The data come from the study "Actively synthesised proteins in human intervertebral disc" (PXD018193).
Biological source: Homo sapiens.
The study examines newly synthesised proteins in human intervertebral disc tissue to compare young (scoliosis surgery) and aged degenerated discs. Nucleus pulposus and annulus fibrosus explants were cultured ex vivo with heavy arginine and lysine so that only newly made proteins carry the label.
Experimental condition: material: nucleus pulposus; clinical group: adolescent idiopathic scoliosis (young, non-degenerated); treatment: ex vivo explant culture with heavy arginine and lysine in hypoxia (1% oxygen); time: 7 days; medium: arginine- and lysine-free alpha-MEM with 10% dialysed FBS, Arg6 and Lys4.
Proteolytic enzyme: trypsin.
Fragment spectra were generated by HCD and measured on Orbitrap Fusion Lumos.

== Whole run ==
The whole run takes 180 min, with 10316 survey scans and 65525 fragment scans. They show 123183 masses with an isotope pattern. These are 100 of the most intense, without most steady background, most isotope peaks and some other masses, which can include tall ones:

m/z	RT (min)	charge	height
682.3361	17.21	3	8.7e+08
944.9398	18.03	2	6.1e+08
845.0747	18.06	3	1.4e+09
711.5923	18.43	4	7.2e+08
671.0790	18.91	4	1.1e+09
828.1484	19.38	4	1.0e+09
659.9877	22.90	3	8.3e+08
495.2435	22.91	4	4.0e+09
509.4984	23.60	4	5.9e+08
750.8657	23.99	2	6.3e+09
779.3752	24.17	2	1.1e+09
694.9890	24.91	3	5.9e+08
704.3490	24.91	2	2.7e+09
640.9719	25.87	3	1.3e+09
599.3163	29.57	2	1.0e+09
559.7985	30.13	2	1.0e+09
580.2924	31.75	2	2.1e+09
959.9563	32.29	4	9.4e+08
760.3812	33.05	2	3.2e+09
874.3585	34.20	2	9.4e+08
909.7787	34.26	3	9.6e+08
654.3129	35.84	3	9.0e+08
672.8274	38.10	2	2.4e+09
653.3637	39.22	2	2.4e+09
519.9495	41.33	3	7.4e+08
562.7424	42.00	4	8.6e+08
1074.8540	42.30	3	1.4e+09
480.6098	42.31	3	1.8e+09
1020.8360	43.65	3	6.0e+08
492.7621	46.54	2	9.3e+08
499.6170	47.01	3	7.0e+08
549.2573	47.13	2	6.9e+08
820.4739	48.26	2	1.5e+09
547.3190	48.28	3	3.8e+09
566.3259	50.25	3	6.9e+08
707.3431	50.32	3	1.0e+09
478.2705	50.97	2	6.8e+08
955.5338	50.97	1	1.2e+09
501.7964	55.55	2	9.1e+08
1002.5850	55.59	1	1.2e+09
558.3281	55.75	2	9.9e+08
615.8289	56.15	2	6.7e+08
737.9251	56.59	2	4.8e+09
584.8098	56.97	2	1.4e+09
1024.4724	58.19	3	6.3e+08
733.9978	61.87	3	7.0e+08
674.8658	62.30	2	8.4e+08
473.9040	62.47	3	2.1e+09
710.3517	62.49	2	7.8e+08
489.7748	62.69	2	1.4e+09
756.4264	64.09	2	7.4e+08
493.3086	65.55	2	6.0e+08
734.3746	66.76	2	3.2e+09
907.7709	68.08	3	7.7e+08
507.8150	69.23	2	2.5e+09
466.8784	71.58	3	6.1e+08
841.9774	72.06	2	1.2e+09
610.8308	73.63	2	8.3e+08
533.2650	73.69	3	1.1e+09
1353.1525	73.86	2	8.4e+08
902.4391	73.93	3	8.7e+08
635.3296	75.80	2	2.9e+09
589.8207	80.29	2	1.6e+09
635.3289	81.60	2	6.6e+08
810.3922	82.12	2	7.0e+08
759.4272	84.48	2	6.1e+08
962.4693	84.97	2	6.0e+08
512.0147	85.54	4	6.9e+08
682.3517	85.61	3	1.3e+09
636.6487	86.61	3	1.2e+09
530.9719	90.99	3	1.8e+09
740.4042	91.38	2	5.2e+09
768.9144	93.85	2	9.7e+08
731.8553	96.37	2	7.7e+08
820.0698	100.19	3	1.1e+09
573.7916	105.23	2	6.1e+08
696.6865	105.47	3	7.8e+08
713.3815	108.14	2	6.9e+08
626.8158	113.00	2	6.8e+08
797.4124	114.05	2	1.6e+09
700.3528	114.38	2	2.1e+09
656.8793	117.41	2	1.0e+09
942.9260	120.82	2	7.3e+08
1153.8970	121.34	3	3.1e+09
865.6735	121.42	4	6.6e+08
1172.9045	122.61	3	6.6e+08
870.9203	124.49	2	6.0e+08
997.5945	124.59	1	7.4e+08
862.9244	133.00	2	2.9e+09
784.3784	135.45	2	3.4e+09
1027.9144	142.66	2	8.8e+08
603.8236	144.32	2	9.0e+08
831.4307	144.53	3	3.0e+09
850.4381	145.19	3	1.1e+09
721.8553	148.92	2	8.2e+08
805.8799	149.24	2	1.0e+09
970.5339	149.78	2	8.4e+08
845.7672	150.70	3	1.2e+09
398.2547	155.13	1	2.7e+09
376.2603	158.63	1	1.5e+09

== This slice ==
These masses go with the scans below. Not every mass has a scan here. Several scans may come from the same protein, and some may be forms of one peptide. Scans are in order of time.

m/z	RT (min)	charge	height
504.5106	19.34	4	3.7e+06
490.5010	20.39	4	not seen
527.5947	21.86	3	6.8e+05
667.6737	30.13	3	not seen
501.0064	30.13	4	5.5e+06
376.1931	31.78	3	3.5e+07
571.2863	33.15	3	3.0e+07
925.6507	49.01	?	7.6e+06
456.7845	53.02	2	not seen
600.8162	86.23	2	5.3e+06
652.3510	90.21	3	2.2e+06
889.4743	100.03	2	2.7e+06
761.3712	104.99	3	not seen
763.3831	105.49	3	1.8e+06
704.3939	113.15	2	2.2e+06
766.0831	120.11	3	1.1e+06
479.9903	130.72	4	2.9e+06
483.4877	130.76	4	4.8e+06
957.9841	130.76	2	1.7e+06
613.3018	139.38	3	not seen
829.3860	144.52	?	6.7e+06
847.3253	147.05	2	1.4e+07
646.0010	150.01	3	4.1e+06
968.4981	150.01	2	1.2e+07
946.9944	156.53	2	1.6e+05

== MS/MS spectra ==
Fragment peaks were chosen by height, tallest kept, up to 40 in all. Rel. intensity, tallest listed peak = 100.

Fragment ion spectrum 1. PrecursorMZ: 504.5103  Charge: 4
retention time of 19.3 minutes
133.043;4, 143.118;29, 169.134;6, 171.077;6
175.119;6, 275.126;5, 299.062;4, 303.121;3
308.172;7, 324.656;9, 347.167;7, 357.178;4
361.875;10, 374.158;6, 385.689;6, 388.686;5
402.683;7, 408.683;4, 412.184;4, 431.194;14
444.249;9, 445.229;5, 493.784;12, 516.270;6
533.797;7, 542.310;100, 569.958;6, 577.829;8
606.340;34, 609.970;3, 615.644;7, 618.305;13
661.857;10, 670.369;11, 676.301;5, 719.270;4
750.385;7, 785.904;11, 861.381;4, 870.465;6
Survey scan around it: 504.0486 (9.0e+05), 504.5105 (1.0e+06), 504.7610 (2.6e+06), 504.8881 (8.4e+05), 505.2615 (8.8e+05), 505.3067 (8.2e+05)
Candidate: [Carbamidomethyl]-LHHAC[Carbamidomethyl]QGAPVLRPSVC[Carbamidomethyl]R
Certainty: leaning, 80%
Lower-ranked matches: LH[Carbamidomethyl]HAC[Carbamidomethyl]QGAPVLRPSVC[Carbamidomethyl]R (doubtful, 10%)
Localization is not certain.
Fragment annotation (first sequence): 133.043 -> immonium C(cam), 143.118 -> a1, 175.119 -> y1, 275.126 -> int. HH, 308.172 -> b2, 361.875 -> y9^3, 402.683 -> b6^2, 431.194 -> b7^2, 444.249 -> y7^2, 445.229 -> b3, 493.784 -> y8^2, 516.270 -> b4, 533.797 -> y9-NH3^2, 542.310 -> y9^2, 569.958 -> y15^3, 577.829 -> y10^2, 606.340 -> y11^2, 615.644 -> y16^3, 618.305 -> y5, 661.857 -> y12-NH3^2, 670.369 -> y12^2, 676.301 -> b5, 750.385 -> y13^2, 785.904 -> y14^2, 861.381 -> b7, 870.465 -> y7-NH3

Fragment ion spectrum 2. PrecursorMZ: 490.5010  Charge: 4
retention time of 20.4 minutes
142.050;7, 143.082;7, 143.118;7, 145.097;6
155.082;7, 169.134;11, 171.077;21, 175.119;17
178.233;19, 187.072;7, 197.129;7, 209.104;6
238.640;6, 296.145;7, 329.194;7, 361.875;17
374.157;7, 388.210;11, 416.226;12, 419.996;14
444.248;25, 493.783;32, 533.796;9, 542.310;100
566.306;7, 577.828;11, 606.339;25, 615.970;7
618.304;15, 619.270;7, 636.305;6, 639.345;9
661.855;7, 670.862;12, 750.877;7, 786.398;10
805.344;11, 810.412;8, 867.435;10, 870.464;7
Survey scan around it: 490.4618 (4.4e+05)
Candidate: LHHAC[Carbamidomethyl]Q[Deamidated]GAPVLRPSVC[Carbamidomethyl]R
Certainty: confident, 99%
Lower-ranked matches: nothing close
Fragment annotation: 169.134 -> int. PV-CO, 175.119 -> y1, 187.072 -> int. Q[Deamidated]G, 197.129 -> int. PV, 209.104 -> int. HA, 361.875 -> y9^3, 388.210 -> b3, 444.248 -> y7^2, 493.783 -> y8^2, 533.796 -> y9-NH3^2, 542.310 -> y9^2, 577.828 -> y10^2, 606.339 -> y11^2, 615.970 -> y16^3, 618.304 -> y5, 661.855 -> y12-H2O^2, 670.862 -> y12^2, 750.877 -> y13^2, 786.398 -> y14^2, 805.344 -> b7, 870.464 -> y7-NH3

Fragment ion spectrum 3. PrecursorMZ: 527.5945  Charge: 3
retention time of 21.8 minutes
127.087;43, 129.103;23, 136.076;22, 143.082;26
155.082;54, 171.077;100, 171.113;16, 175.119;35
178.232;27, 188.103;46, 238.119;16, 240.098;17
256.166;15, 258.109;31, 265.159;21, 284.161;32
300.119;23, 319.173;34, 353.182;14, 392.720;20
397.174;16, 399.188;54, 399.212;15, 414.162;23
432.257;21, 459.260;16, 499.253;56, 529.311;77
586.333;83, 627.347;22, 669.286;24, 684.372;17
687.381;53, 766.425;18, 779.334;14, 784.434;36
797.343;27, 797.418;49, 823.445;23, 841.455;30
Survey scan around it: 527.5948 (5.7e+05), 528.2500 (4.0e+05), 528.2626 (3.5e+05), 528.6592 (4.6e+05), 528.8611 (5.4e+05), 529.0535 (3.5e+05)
Candidate: GPP[Oxidation]GESGAAGPTGPIGSR
Certainty: leaning, 70%
Lower-ranked matches: nothing close
Fragment annotation: 127.087 -> a2, 143.082 -> int. AA, 155.082 -> b2, 171.077 -> int. P[Oxidation]G, 171.113 -> int. IG, 175.119 -> y1, 265.159 -> y5^2, 300.119 -> int. P[Oxidation]GE, 319.173 -> y3, 353.182 -> int. PTGP, 392.720 -> y8^2, 397.174 -> int. PP[Oxidation]GE, 432.257 -> y4, 529.311 -> y5, 586.333 -> y6, 669.286 -> b8, 687.381 -> y7, 766.425 -> y8-H2O, 779.334 -> b10-H2O, 784.434 -> y8, 797.343 -> b10, 823.445 -> y9-H2O, 841.455 -> y9

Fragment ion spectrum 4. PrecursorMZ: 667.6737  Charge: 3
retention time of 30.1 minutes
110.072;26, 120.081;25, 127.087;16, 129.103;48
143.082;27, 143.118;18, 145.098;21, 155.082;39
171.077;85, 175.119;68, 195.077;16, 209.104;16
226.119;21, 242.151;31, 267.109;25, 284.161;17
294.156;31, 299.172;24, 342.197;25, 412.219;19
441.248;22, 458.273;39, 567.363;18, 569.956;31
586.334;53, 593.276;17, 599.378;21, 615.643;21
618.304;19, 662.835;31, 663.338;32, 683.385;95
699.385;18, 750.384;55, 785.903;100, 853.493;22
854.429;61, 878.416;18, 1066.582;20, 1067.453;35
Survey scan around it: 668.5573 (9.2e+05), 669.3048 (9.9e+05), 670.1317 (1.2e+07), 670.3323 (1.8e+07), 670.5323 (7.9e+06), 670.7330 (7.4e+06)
Candidate: [Carbamyl]-LHHAC[Carbamidomethyl]QGAPVLRPSVC[Carbamidomethyl]R
Certainty: doubtful, 25%
Lower-ranked matches: nothing close
Fragment annotation: 110.072 -> immonium H, 129.103 -> a1, 175.119 -> y1, 226.119 -> int. GAP, 284.161 -> int. PSV, 294.156 -> b2, 569.956 -> y15^3, 615.643 -> y16^3, 618.304 -> y5, 750.384 -> y13^2, 785.903 -> y14^2, 854.429 -> y15^2, 1066.582 -> y9-NH3

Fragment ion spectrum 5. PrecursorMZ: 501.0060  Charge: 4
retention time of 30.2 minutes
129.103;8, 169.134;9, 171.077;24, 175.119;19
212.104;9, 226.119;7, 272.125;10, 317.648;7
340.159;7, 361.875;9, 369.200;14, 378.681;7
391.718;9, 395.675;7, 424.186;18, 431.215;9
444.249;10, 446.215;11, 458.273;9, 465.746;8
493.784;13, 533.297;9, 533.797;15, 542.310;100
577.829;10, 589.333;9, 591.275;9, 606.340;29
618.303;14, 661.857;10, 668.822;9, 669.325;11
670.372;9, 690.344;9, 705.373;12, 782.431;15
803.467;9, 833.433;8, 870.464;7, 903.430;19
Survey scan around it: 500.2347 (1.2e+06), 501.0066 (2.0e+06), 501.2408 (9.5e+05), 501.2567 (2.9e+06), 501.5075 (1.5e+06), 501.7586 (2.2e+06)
Relative to scan 2, this peptide measures about 42.02 Da heavier. The peaks in common include scan 2's y1, y5, y7^2, y8^2, y9^2, y9^3, y10^2 and y11^2.
Candidate: [Carbamyl]-LHHAC[Carbamidomethyl]QGAPVLRPSVC[Carbamidomethyl]R
Certainty: fairly confident, 85%
Lower-ranked matches: nothing close
Fragment annotation: 129.103 -> a1, 175.119 -> y1, 226.119 -> int. GAP, 361.875 -> y9^3, 395.675 -> b6^2, 424.186 -> b7^2, 431.215 -> b3, 444.249 -> y7^2, 493.784 -> y8^2, 533.797 -> y9-NH3^2, 542.310 -> y9^2, 577.829 -> y10^2, 606.340 -> y11^2, 618.303 -> y5, 661.857 -> y12-NH3^2, 670.372 -> y12^2, 870.464 -> y7-NH3

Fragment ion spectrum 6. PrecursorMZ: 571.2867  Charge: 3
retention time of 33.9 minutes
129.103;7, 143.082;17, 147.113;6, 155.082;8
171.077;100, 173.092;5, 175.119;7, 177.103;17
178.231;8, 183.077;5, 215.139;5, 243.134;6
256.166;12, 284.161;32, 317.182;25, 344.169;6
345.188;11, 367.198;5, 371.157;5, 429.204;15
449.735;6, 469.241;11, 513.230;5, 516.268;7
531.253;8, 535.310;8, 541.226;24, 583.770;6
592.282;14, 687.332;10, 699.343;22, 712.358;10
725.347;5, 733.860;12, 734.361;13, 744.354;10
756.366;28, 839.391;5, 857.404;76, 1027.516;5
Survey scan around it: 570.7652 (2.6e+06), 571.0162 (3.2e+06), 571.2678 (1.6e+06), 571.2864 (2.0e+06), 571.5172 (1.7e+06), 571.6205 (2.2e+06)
Candidate: EAGPQAHMQQVTSSLK
Certainty: tentative, 60%
Lower-ranked matches: nothing close
Fragment annotation: 129.103 -> y1-H2O, 147.113 -> y1, 173.092 -> a2, 183.077 -> b2-H2O, 535.310 -> y5

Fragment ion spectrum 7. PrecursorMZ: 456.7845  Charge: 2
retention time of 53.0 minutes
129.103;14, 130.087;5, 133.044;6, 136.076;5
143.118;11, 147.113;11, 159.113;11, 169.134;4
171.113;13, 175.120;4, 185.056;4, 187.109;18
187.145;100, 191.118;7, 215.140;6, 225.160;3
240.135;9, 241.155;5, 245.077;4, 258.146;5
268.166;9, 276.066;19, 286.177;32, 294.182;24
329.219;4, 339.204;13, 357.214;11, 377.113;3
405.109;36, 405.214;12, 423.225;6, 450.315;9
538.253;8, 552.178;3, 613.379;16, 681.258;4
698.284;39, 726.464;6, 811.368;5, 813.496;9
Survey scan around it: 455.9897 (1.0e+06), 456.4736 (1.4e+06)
Candidate: VSIYGVIR[Label:13C(6)]
Certainty: fairly confident, 85%
Lower-ranked matches: nothing close
Fragment annotation: 136.076 -> immonium Y, 159.113 -> a2, 187.109 -> b2, 450.315 -> y4, 613.379 -> y5, 726.464 -> y6, 813.496 -> y7

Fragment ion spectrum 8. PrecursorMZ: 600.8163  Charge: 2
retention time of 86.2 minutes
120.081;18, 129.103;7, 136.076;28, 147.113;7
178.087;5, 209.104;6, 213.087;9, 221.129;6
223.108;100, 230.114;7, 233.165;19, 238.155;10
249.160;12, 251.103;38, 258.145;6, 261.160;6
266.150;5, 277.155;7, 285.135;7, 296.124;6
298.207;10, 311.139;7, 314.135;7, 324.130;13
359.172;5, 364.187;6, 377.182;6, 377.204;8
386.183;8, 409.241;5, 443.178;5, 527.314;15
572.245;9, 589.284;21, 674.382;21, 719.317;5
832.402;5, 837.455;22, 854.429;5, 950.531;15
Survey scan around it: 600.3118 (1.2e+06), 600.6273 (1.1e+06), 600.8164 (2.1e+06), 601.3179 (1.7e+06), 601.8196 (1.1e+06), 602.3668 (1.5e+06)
Candidate: SYLYFTQFK[Label:2H(4)]
Certainty: confident, 99%
Lower-ranked matches: nothing close
Fragment annotation: 120.081 -> immonium F, 136.076 -> immonium Y, 223.108 -> a2, 230.114 -> int. TQ, 249.160 -> int. YL-CO, 251.103 -> b2, 277.155 -> int. YL, 298.207 -> y2, 311.139 -> int. YF, 359.172 -> int. FTQ-H2O, 364.187 -> b3, 377.182 -> int. FTQ, 409.241 -> y3-NH3, 527.314 -> y4, 674.382 -> y5, 950.531 -> y7

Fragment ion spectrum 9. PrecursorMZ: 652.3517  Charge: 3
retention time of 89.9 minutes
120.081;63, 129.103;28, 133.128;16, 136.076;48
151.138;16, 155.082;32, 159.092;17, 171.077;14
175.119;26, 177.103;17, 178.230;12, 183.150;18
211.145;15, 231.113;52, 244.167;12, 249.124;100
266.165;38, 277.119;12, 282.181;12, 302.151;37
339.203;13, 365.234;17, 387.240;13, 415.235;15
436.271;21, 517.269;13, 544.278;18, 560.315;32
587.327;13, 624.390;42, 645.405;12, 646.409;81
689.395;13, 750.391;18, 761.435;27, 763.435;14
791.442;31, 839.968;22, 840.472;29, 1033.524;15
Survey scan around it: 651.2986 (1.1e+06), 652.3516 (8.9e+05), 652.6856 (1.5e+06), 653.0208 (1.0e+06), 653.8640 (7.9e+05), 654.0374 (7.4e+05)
Candidate: EFPGFLENQK[Label:2H(4)]DPLAVDK[Label:2H(4)]
Certainty: confident, 99%
Lower-ranked matches: nothing close
Fragment annotation: 120.081 -> immonium F, 133.128 -> y1-H2O, 151.138 -> y1, 155.082 -> int. PG, 183.150 -> int. PL-CO, 211.145 -> int. PL, 249.124 -> a2, 266.165 -> y2, 277.119 -> b2, 282.181 -> int. PLA, 302.151 -> int. FPG, 365.234 -> y3, 415.235 -> int. PGFL, 436.271 -> y4, 544.278 -> int. PGFLE, 560.315 -> y15^3, 646.409 -> y6, 689.395 -> y12^2, 761.435 -> y7, 791.442 -> y14^2, 839.968 -> y15^2, 840.472 -> y15^2 13C

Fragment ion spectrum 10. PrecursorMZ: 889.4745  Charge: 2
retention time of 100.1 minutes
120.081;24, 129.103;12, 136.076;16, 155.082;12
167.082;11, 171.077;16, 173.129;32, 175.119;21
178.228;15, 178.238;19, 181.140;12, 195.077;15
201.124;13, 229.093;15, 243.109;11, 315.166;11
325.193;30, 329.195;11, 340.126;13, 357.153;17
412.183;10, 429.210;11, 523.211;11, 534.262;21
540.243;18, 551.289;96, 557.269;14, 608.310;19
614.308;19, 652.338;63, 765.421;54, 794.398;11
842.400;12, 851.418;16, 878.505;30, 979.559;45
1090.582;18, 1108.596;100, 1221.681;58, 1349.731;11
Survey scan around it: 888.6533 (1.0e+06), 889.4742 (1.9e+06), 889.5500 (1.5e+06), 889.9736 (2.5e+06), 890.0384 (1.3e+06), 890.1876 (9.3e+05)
Candidate: SLNNQIETLLTPEGSR[Label:13C(6)]
Certainty: confident, 99%
Lower-ranked matches: nothing close
Fragment annotation: 173.129 -> a2, 181.140 -> y1, 201.124 -> b2, 229.093 -> int. NN, 243.109 -> int. NQ, 315.166 -> b3, 325.193 -> y3, 357.153 -> int. NNQ, 412.183 -> b4-NH3, 429.210 -> b4, 534.262 -> y5-NH3, 540.243 -> b5-NH3, 551.289 -> y5, 557.269 -> b5, 652.338 -> y6, 765.421 -> y7, 878.505 -> y8, 979.559 -> y9, 1090.582 -> y10-H2O, 1108.596 -> y10, 1221.681 -> y11, 1349.731 -> y12

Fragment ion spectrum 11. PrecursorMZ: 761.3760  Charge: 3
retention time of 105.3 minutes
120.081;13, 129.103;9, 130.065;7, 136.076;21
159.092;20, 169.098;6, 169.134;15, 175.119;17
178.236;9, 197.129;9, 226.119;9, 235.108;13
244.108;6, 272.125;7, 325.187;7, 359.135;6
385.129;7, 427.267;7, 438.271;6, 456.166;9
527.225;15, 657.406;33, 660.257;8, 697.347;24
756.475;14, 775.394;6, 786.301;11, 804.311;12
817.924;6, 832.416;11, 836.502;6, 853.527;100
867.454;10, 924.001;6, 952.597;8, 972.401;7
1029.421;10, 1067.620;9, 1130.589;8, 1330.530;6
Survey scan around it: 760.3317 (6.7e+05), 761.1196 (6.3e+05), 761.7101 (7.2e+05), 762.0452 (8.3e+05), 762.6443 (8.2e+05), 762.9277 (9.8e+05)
Candidate: SC[Carbamidomethyl]HAGFGSPAGWDVPVGALIQR
Certainty: confident, 99%
Lower-ranked matches: nothing close
Fragment annotation: 120.081 -> immonium F, 159.092 -> immonium W, 169.098 -> int. PA, 169.134 -> int. VP-CO, 175.119 -> y1, 197.129 -> int. VP, 226.119 -> int. PAG, 244.108 -> int. GW, 325.187 -> int. PVGA, 359.135 -> int. GWD, 385.129 -> b3, 427.267 -> y8^2, 438.271 -> int. PVGAL, 456.166 -> b4, 527.225 -> int. PAGWD, 657.406 -> y6, 660.257 -> b6, 756.475 -> y7, 786.301 -> b8-H2O, 804.311 -> b8, 836.502 -> y8-NH3, 853.527 -> y8, 952.597 -> y9, 972.401 -> b10, 1029.421 -> b11, 1067.620 -> y10, 1330.530 -> b13

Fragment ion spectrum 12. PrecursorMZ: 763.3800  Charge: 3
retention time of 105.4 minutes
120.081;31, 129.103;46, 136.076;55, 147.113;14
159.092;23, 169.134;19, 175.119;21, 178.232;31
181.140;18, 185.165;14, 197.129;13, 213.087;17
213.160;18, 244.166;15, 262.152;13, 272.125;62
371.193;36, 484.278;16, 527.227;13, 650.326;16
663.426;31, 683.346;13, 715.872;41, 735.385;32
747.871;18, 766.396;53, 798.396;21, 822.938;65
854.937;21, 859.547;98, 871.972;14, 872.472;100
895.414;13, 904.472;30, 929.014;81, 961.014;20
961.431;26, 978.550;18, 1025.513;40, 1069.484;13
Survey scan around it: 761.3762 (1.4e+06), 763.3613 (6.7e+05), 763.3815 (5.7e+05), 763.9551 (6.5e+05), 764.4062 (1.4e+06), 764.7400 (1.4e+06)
Candidate: SC[Carbamidomethyl]HAGFGSPAGWDVPVGALIQR[Label:13C(6)]
Certainty: tentative, 50%
Lower-ranked matches: nothing close
Fragment annotation: 120.081 -> immonium F, 159.092 -> immonium W, 181.140 -> y1, 663.426 -> y6, 859.547 -> y8

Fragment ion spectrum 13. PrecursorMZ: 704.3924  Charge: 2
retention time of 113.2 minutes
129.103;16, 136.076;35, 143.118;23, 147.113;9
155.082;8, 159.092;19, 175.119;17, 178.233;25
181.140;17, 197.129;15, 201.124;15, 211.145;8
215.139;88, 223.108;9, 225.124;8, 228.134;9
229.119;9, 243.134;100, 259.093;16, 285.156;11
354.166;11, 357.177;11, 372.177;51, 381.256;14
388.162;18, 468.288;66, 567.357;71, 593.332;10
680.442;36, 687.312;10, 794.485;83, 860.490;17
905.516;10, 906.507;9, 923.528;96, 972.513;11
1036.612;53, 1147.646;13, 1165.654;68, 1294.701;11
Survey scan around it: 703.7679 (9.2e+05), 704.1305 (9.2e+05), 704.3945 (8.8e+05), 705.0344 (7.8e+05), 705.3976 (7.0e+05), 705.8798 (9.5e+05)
Candidate: LEELENLVSSLR[Label:13C(6)]
Certainty: confident, 99%
Lower-ranked matches: nothing close
Fragment annotation: 181.140 -> y1, 201.124 -> int. SL, 215.139 -> a2, 225.124 -> b2-H2O, 228.134 -> int. NL, 243.134 -> b2, 259.093 -> int. EE, 354.166 -> b3-H2O, 357.177 -> int. LEN, 372.177 -> b3, 381.256 -> y3, 468.288 -> y4, 567.357 -> y5, 680.442 -> y6, 794.485 -> y7, 905.516 -> y8-H2O, 906.507 -> y8-NH3, 923.528 -> y8, 1036.612 -> y9, 1147.646 -> y10-H2O, 1165.654 -> y10, 1294.701 -> y11

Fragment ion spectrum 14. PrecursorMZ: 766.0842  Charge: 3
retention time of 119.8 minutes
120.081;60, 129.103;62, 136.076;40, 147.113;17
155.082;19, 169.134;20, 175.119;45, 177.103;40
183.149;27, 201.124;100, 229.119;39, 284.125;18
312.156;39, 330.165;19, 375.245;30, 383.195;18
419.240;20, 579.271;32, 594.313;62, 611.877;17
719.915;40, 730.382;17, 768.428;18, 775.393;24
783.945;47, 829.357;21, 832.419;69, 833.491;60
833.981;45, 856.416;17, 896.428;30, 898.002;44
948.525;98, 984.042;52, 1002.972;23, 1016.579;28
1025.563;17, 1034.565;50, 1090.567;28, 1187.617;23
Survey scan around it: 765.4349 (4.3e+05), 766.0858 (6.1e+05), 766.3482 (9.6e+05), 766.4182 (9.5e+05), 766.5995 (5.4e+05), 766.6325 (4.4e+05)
Candidate: DLTATEVQSETALLTWR[Label:13C(6)]PPR[Label:13C(6)]
Certainty: fairly confident, 90%
Lower-ranked matches: nothing close
Fragment annotation: 201.124 -> a2, 229.119 -> b2, 312.156 -> b3-H2O, 330.165 -> b3, 375.245 -> y3, 383.195 -> b4-H2O, 611.877 -> y10^2, 719.915 -> y12^2, 783.945 -> y13^2, 898.002 -> y15^2, 948.525 -> y16^2, 984.042 -> y17^2, 1025.563 -> y18-H2O^2, 1034.565 -> y18^2

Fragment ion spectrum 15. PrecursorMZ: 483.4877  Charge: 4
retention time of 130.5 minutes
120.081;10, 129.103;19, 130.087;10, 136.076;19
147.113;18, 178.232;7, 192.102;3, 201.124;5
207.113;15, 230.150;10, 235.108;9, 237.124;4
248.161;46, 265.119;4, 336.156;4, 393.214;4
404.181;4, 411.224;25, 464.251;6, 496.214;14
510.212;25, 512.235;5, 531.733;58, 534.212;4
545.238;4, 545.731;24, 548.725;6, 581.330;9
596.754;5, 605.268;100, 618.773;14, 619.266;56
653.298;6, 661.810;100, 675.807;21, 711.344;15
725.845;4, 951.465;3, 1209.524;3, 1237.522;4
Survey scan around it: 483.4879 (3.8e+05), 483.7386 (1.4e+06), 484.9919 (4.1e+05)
Candidate: LGEYYLQNAFLVAYTK with a calcium ion in place of two protons (+37.947 Da) (unlocalised)
Certainty: tentative, 40%
Lower-ranked matches: nothing close
Fragment annotation: 120.081 -> immonium F, 129.103 -> y1-H2O, 130.087 -> y1-NH3, 136.076 -> immonium Y, 147.113 -> y1, 230.150 -> y2-H2O, 248.161 -> y2, 336.156 -> int. AYT, 393.214 -> y3-H2O, 411.224 -> y3, 464.251 -> y4-H2O, 581.330 -> y5, 1209.524 -> a10, 1237.522 -> b10

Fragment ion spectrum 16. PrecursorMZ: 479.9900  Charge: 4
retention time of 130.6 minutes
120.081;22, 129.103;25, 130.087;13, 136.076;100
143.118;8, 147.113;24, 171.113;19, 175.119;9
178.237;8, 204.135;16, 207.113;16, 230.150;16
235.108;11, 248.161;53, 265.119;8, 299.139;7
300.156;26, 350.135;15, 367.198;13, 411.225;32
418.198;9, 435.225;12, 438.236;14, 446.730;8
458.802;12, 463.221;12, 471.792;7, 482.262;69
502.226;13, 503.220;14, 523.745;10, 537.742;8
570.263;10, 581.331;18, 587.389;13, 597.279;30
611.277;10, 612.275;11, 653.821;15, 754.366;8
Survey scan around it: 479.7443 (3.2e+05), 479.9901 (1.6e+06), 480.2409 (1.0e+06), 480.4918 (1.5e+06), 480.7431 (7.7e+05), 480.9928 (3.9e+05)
Candidate: not identified

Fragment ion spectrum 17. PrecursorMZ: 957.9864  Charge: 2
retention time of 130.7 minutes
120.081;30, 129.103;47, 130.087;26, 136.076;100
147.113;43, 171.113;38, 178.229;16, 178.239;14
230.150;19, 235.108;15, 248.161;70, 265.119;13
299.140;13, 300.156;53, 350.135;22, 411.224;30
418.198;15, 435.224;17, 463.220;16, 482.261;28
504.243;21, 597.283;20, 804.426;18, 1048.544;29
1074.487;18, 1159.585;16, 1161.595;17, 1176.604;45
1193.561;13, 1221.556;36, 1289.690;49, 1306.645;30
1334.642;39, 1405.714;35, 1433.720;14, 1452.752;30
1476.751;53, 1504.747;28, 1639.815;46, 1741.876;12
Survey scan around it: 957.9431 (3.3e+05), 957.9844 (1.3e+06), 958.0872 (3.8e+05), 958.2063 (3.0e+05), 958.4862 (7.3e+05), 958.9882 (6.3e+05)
Candidate: unknown

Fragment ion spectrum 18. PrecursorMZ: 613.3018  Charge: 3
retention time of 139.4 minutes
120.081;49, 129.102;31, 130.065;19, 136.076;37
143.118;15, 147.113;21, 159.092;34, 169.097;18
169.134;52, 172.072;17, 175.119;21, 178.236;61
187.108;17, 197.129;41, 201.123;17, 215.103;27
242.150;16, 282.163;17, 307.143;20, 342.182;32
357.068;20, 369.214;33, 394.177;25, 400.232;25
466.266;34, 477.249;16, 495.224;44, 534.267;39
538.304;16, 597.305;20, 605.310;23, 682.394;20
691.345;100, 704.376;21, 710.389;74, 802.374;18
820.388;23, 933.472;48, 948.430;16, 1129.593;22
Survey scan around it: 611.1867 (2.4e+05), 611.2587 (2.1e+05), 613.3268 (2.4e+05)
Candidate: VDLQEINNWVQAQMK + a sodium ion in place of a proton (+21.982 Da) (site open)
Certainty: tentative, 40%
Lower-ranked matches: nothing close
Fragment annotation: 129.102 -> y1-H2O, 147.113 -> y1, 159.092 -> immonium W, 187.108 -> a2, 215.103 -> b2, 477.249 -> y4, 605.310 -> y5, 704.376 -> y6

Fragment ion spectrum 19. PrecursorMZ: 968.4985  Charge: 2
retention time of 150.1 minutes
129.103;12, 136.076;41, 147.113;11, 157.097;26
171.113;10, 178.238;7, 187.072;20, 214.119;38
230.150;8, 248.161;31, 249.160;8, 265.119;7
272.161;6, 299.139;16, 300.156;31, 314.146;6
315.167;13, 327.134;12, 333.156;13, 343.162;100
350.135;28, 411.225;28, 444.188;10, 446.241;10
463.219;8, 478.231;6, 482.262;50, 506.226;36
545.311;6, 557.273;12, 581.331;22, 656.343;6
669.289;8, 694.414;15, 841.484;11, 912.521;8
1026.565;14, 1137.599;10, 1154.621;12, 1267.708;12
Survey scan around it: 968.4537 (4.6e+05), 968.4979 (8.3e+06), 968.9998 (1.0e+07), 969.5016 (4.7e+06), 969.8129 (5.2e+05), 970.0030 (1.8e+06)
Candidate: [Carbamyl]-LGEYYLQNAFLVAYTK
Certainty: fairly confident, 90%
Lower-ranked matches: nothing close
Fragment annotation: 129.103 -> a1, 136.076 -> immonium Y, 147.113 -> y1, 157.097 -> b1, 171.113 -> int. VA, 187.072 -> int. GE, 214.119 -> b2, 230.150 -> y2-H2O, 248.161 -> y2, 265.119 -> int. YT, 299.139 -> int. YY-CO, 314.146 -> int. QNA, 315.167 -> a3, 327.134 -> int. YY, 333.156 -> int. NAF, 343.162 -> b3, 350.135 -> int. GEY, 411.225 -> y3, 446.241 -> int. NAFL, 478.231 -> a4, 482.262 -> y4, 506.226 -> b4, 581.331 -> y5, 669.289 -> b5, 694.414 -> y6, 841.484 -> y7, 912.521 -> y8, 1026.565 -> y9, 1137.599 -> y10-NH3, 1154.621 -> y10, 1267.708 -> y11

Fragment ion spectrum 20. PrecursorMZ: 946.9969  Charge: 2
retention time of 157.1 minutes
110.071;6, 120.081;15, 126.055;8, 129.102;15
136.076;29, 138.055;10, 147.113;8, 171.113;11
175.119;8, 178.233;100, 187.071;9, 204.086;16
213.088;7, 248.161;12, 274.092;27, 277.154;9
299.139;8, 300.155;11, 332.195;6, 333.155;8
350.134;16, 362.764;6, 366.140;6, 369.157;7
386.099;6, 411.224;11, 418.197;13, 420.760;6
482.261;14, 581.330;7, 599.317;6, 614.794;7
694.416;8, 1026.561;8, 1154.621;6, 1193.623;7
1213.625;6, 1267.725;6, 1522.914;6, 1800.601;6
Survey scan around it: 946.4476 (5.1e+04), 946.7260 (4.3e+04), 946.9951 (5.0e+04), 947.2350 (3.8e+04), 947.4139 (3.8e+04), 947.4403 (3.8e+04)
Relative to scan 19, this peptide measures about 43.00 Da lighter. Shared peaks include scan 19's y1, y2, y3, y4, y5, y6, y9 and y10. Moved by the same mass: scan 19's b2 to 171.113, b3 to 300.155.
Candidate: LGEYYLQNAFLVAYTK
Certainty: confident, 99%
Lower-ranked matches: nothing close
Fragment annotation: 120.081 -> immonium F, 129.102 -> y1-H2O, 136.076 -> immonium Y, 147.113 -> y1, 171.113 -> b2, 248.161 -> y2, 300.155 -> b3, 332.195 -> int. AFL, 333.155 -> int. NAF, 350.134 -> int. GEY, 411.224 -> y3, 482.261 -> y4, 581.330 -> y5, 694.416 -> y6, 1026.561 -> y9, 1154.621 -> y10

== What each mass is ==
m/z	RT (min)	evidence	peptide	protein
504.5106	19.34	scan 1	[Carbamidomethyl]-LHHAC[Carbamidomethyl]QGAPVLRPSVC[Carbamidomethyl]R (site uncertain)	FGFBP2
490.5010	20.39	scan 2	LHHAC[Carbamidomethyl]Q[Deamidated]GAPVLRPSVC[Carbamidomethyl]R	FGFBP2
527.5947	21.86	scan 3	GPP[Oxidation]GESGAAGPTGPIGSR (uncertain)	COL1A2, if the peptide is right
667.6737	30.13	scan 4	[Carbamyl]-LHHAC[Carbamidomethyl]QGAPVLRPSVC[Carbamidomethyl]R (only a guess)	FGFBP2, if the peptide is right
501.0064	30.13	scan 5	[Carbamyl]-LHHAC[Carbamidomethyl]QGAPVLRPSVC[Carbamidomethyl]R	FGFBP2
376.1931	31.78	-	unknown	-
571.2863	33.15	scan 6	EAGPQAHMQQVTSSLK (uncertain)	FGFBP2, if the peptide is right
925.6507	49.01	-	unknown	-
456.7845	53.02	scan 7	VSIYGVIR[Label:13C(6)]	TNC
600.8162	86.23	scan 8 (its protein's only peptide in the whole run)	SYLYFTQFK[Label:2H(4)]	MYDGF (rests on one peptide)
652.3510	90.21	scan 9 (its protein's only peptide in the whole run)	EFPGFLENQK[Label:2H(4)]DPLAVDK[Label:2H(4)]	S100A10 (rests on one peptide)
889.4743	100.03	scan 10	SLNNQIETLLTPEGSR[Label:13C(6)]	COL1A2
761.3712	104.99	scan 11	SC[Carbamidomethyl]HAGFGSPAGWDVPVGALIQR	MELTF
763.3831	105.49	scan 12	SC[Carbamidomethyl]HAGFGSPAGWDVPVGALIQR[Label:13C(6)] (uncertain)	MELTF, if the peptide is right
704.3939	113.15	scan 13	LEELENLVSSLR[Label:13C(6)]	TNC
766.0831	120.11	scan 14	DLTATEVQSETALLTWR[Label:13C(6)]PPR[Label:13C(6)]	TNC
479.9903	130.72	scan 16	unknown	-
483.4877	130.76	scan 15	LGEYYLQNAFLVAYTK plus a calcium ion in place of two protons (+37.947 Da), site not determined (only a guess)	AFP, if the peptide is right
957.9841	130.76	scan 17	unknown	-
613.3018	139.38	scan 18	VDLQEINNWVQAQMK and a sodium ion in place of a proton (+21.982 Da), position not fixed by the fragments (only a guess)	SERPINF1 of Bos taurus, a contaminant, if the peptide is right
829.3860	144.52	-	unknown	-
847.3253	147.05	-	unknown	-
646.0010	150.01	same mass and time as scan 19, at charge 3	[Carbamyl]-LGEYYLQNAFLVAYTK	AFP
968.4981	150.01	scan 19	[Carbamyl]-LGEYYLQNAFLVAYTK	AFP
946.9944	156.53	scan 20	LGEYYLQNAFLVAYTK	AFP

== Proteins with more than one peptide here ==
- Scans 7, 13 and 14: 3 peptides of Tenascin (TNC, P24821). These scans cover residues 126-137, 1415-1422 and 1892-1911 of its 2201 residues.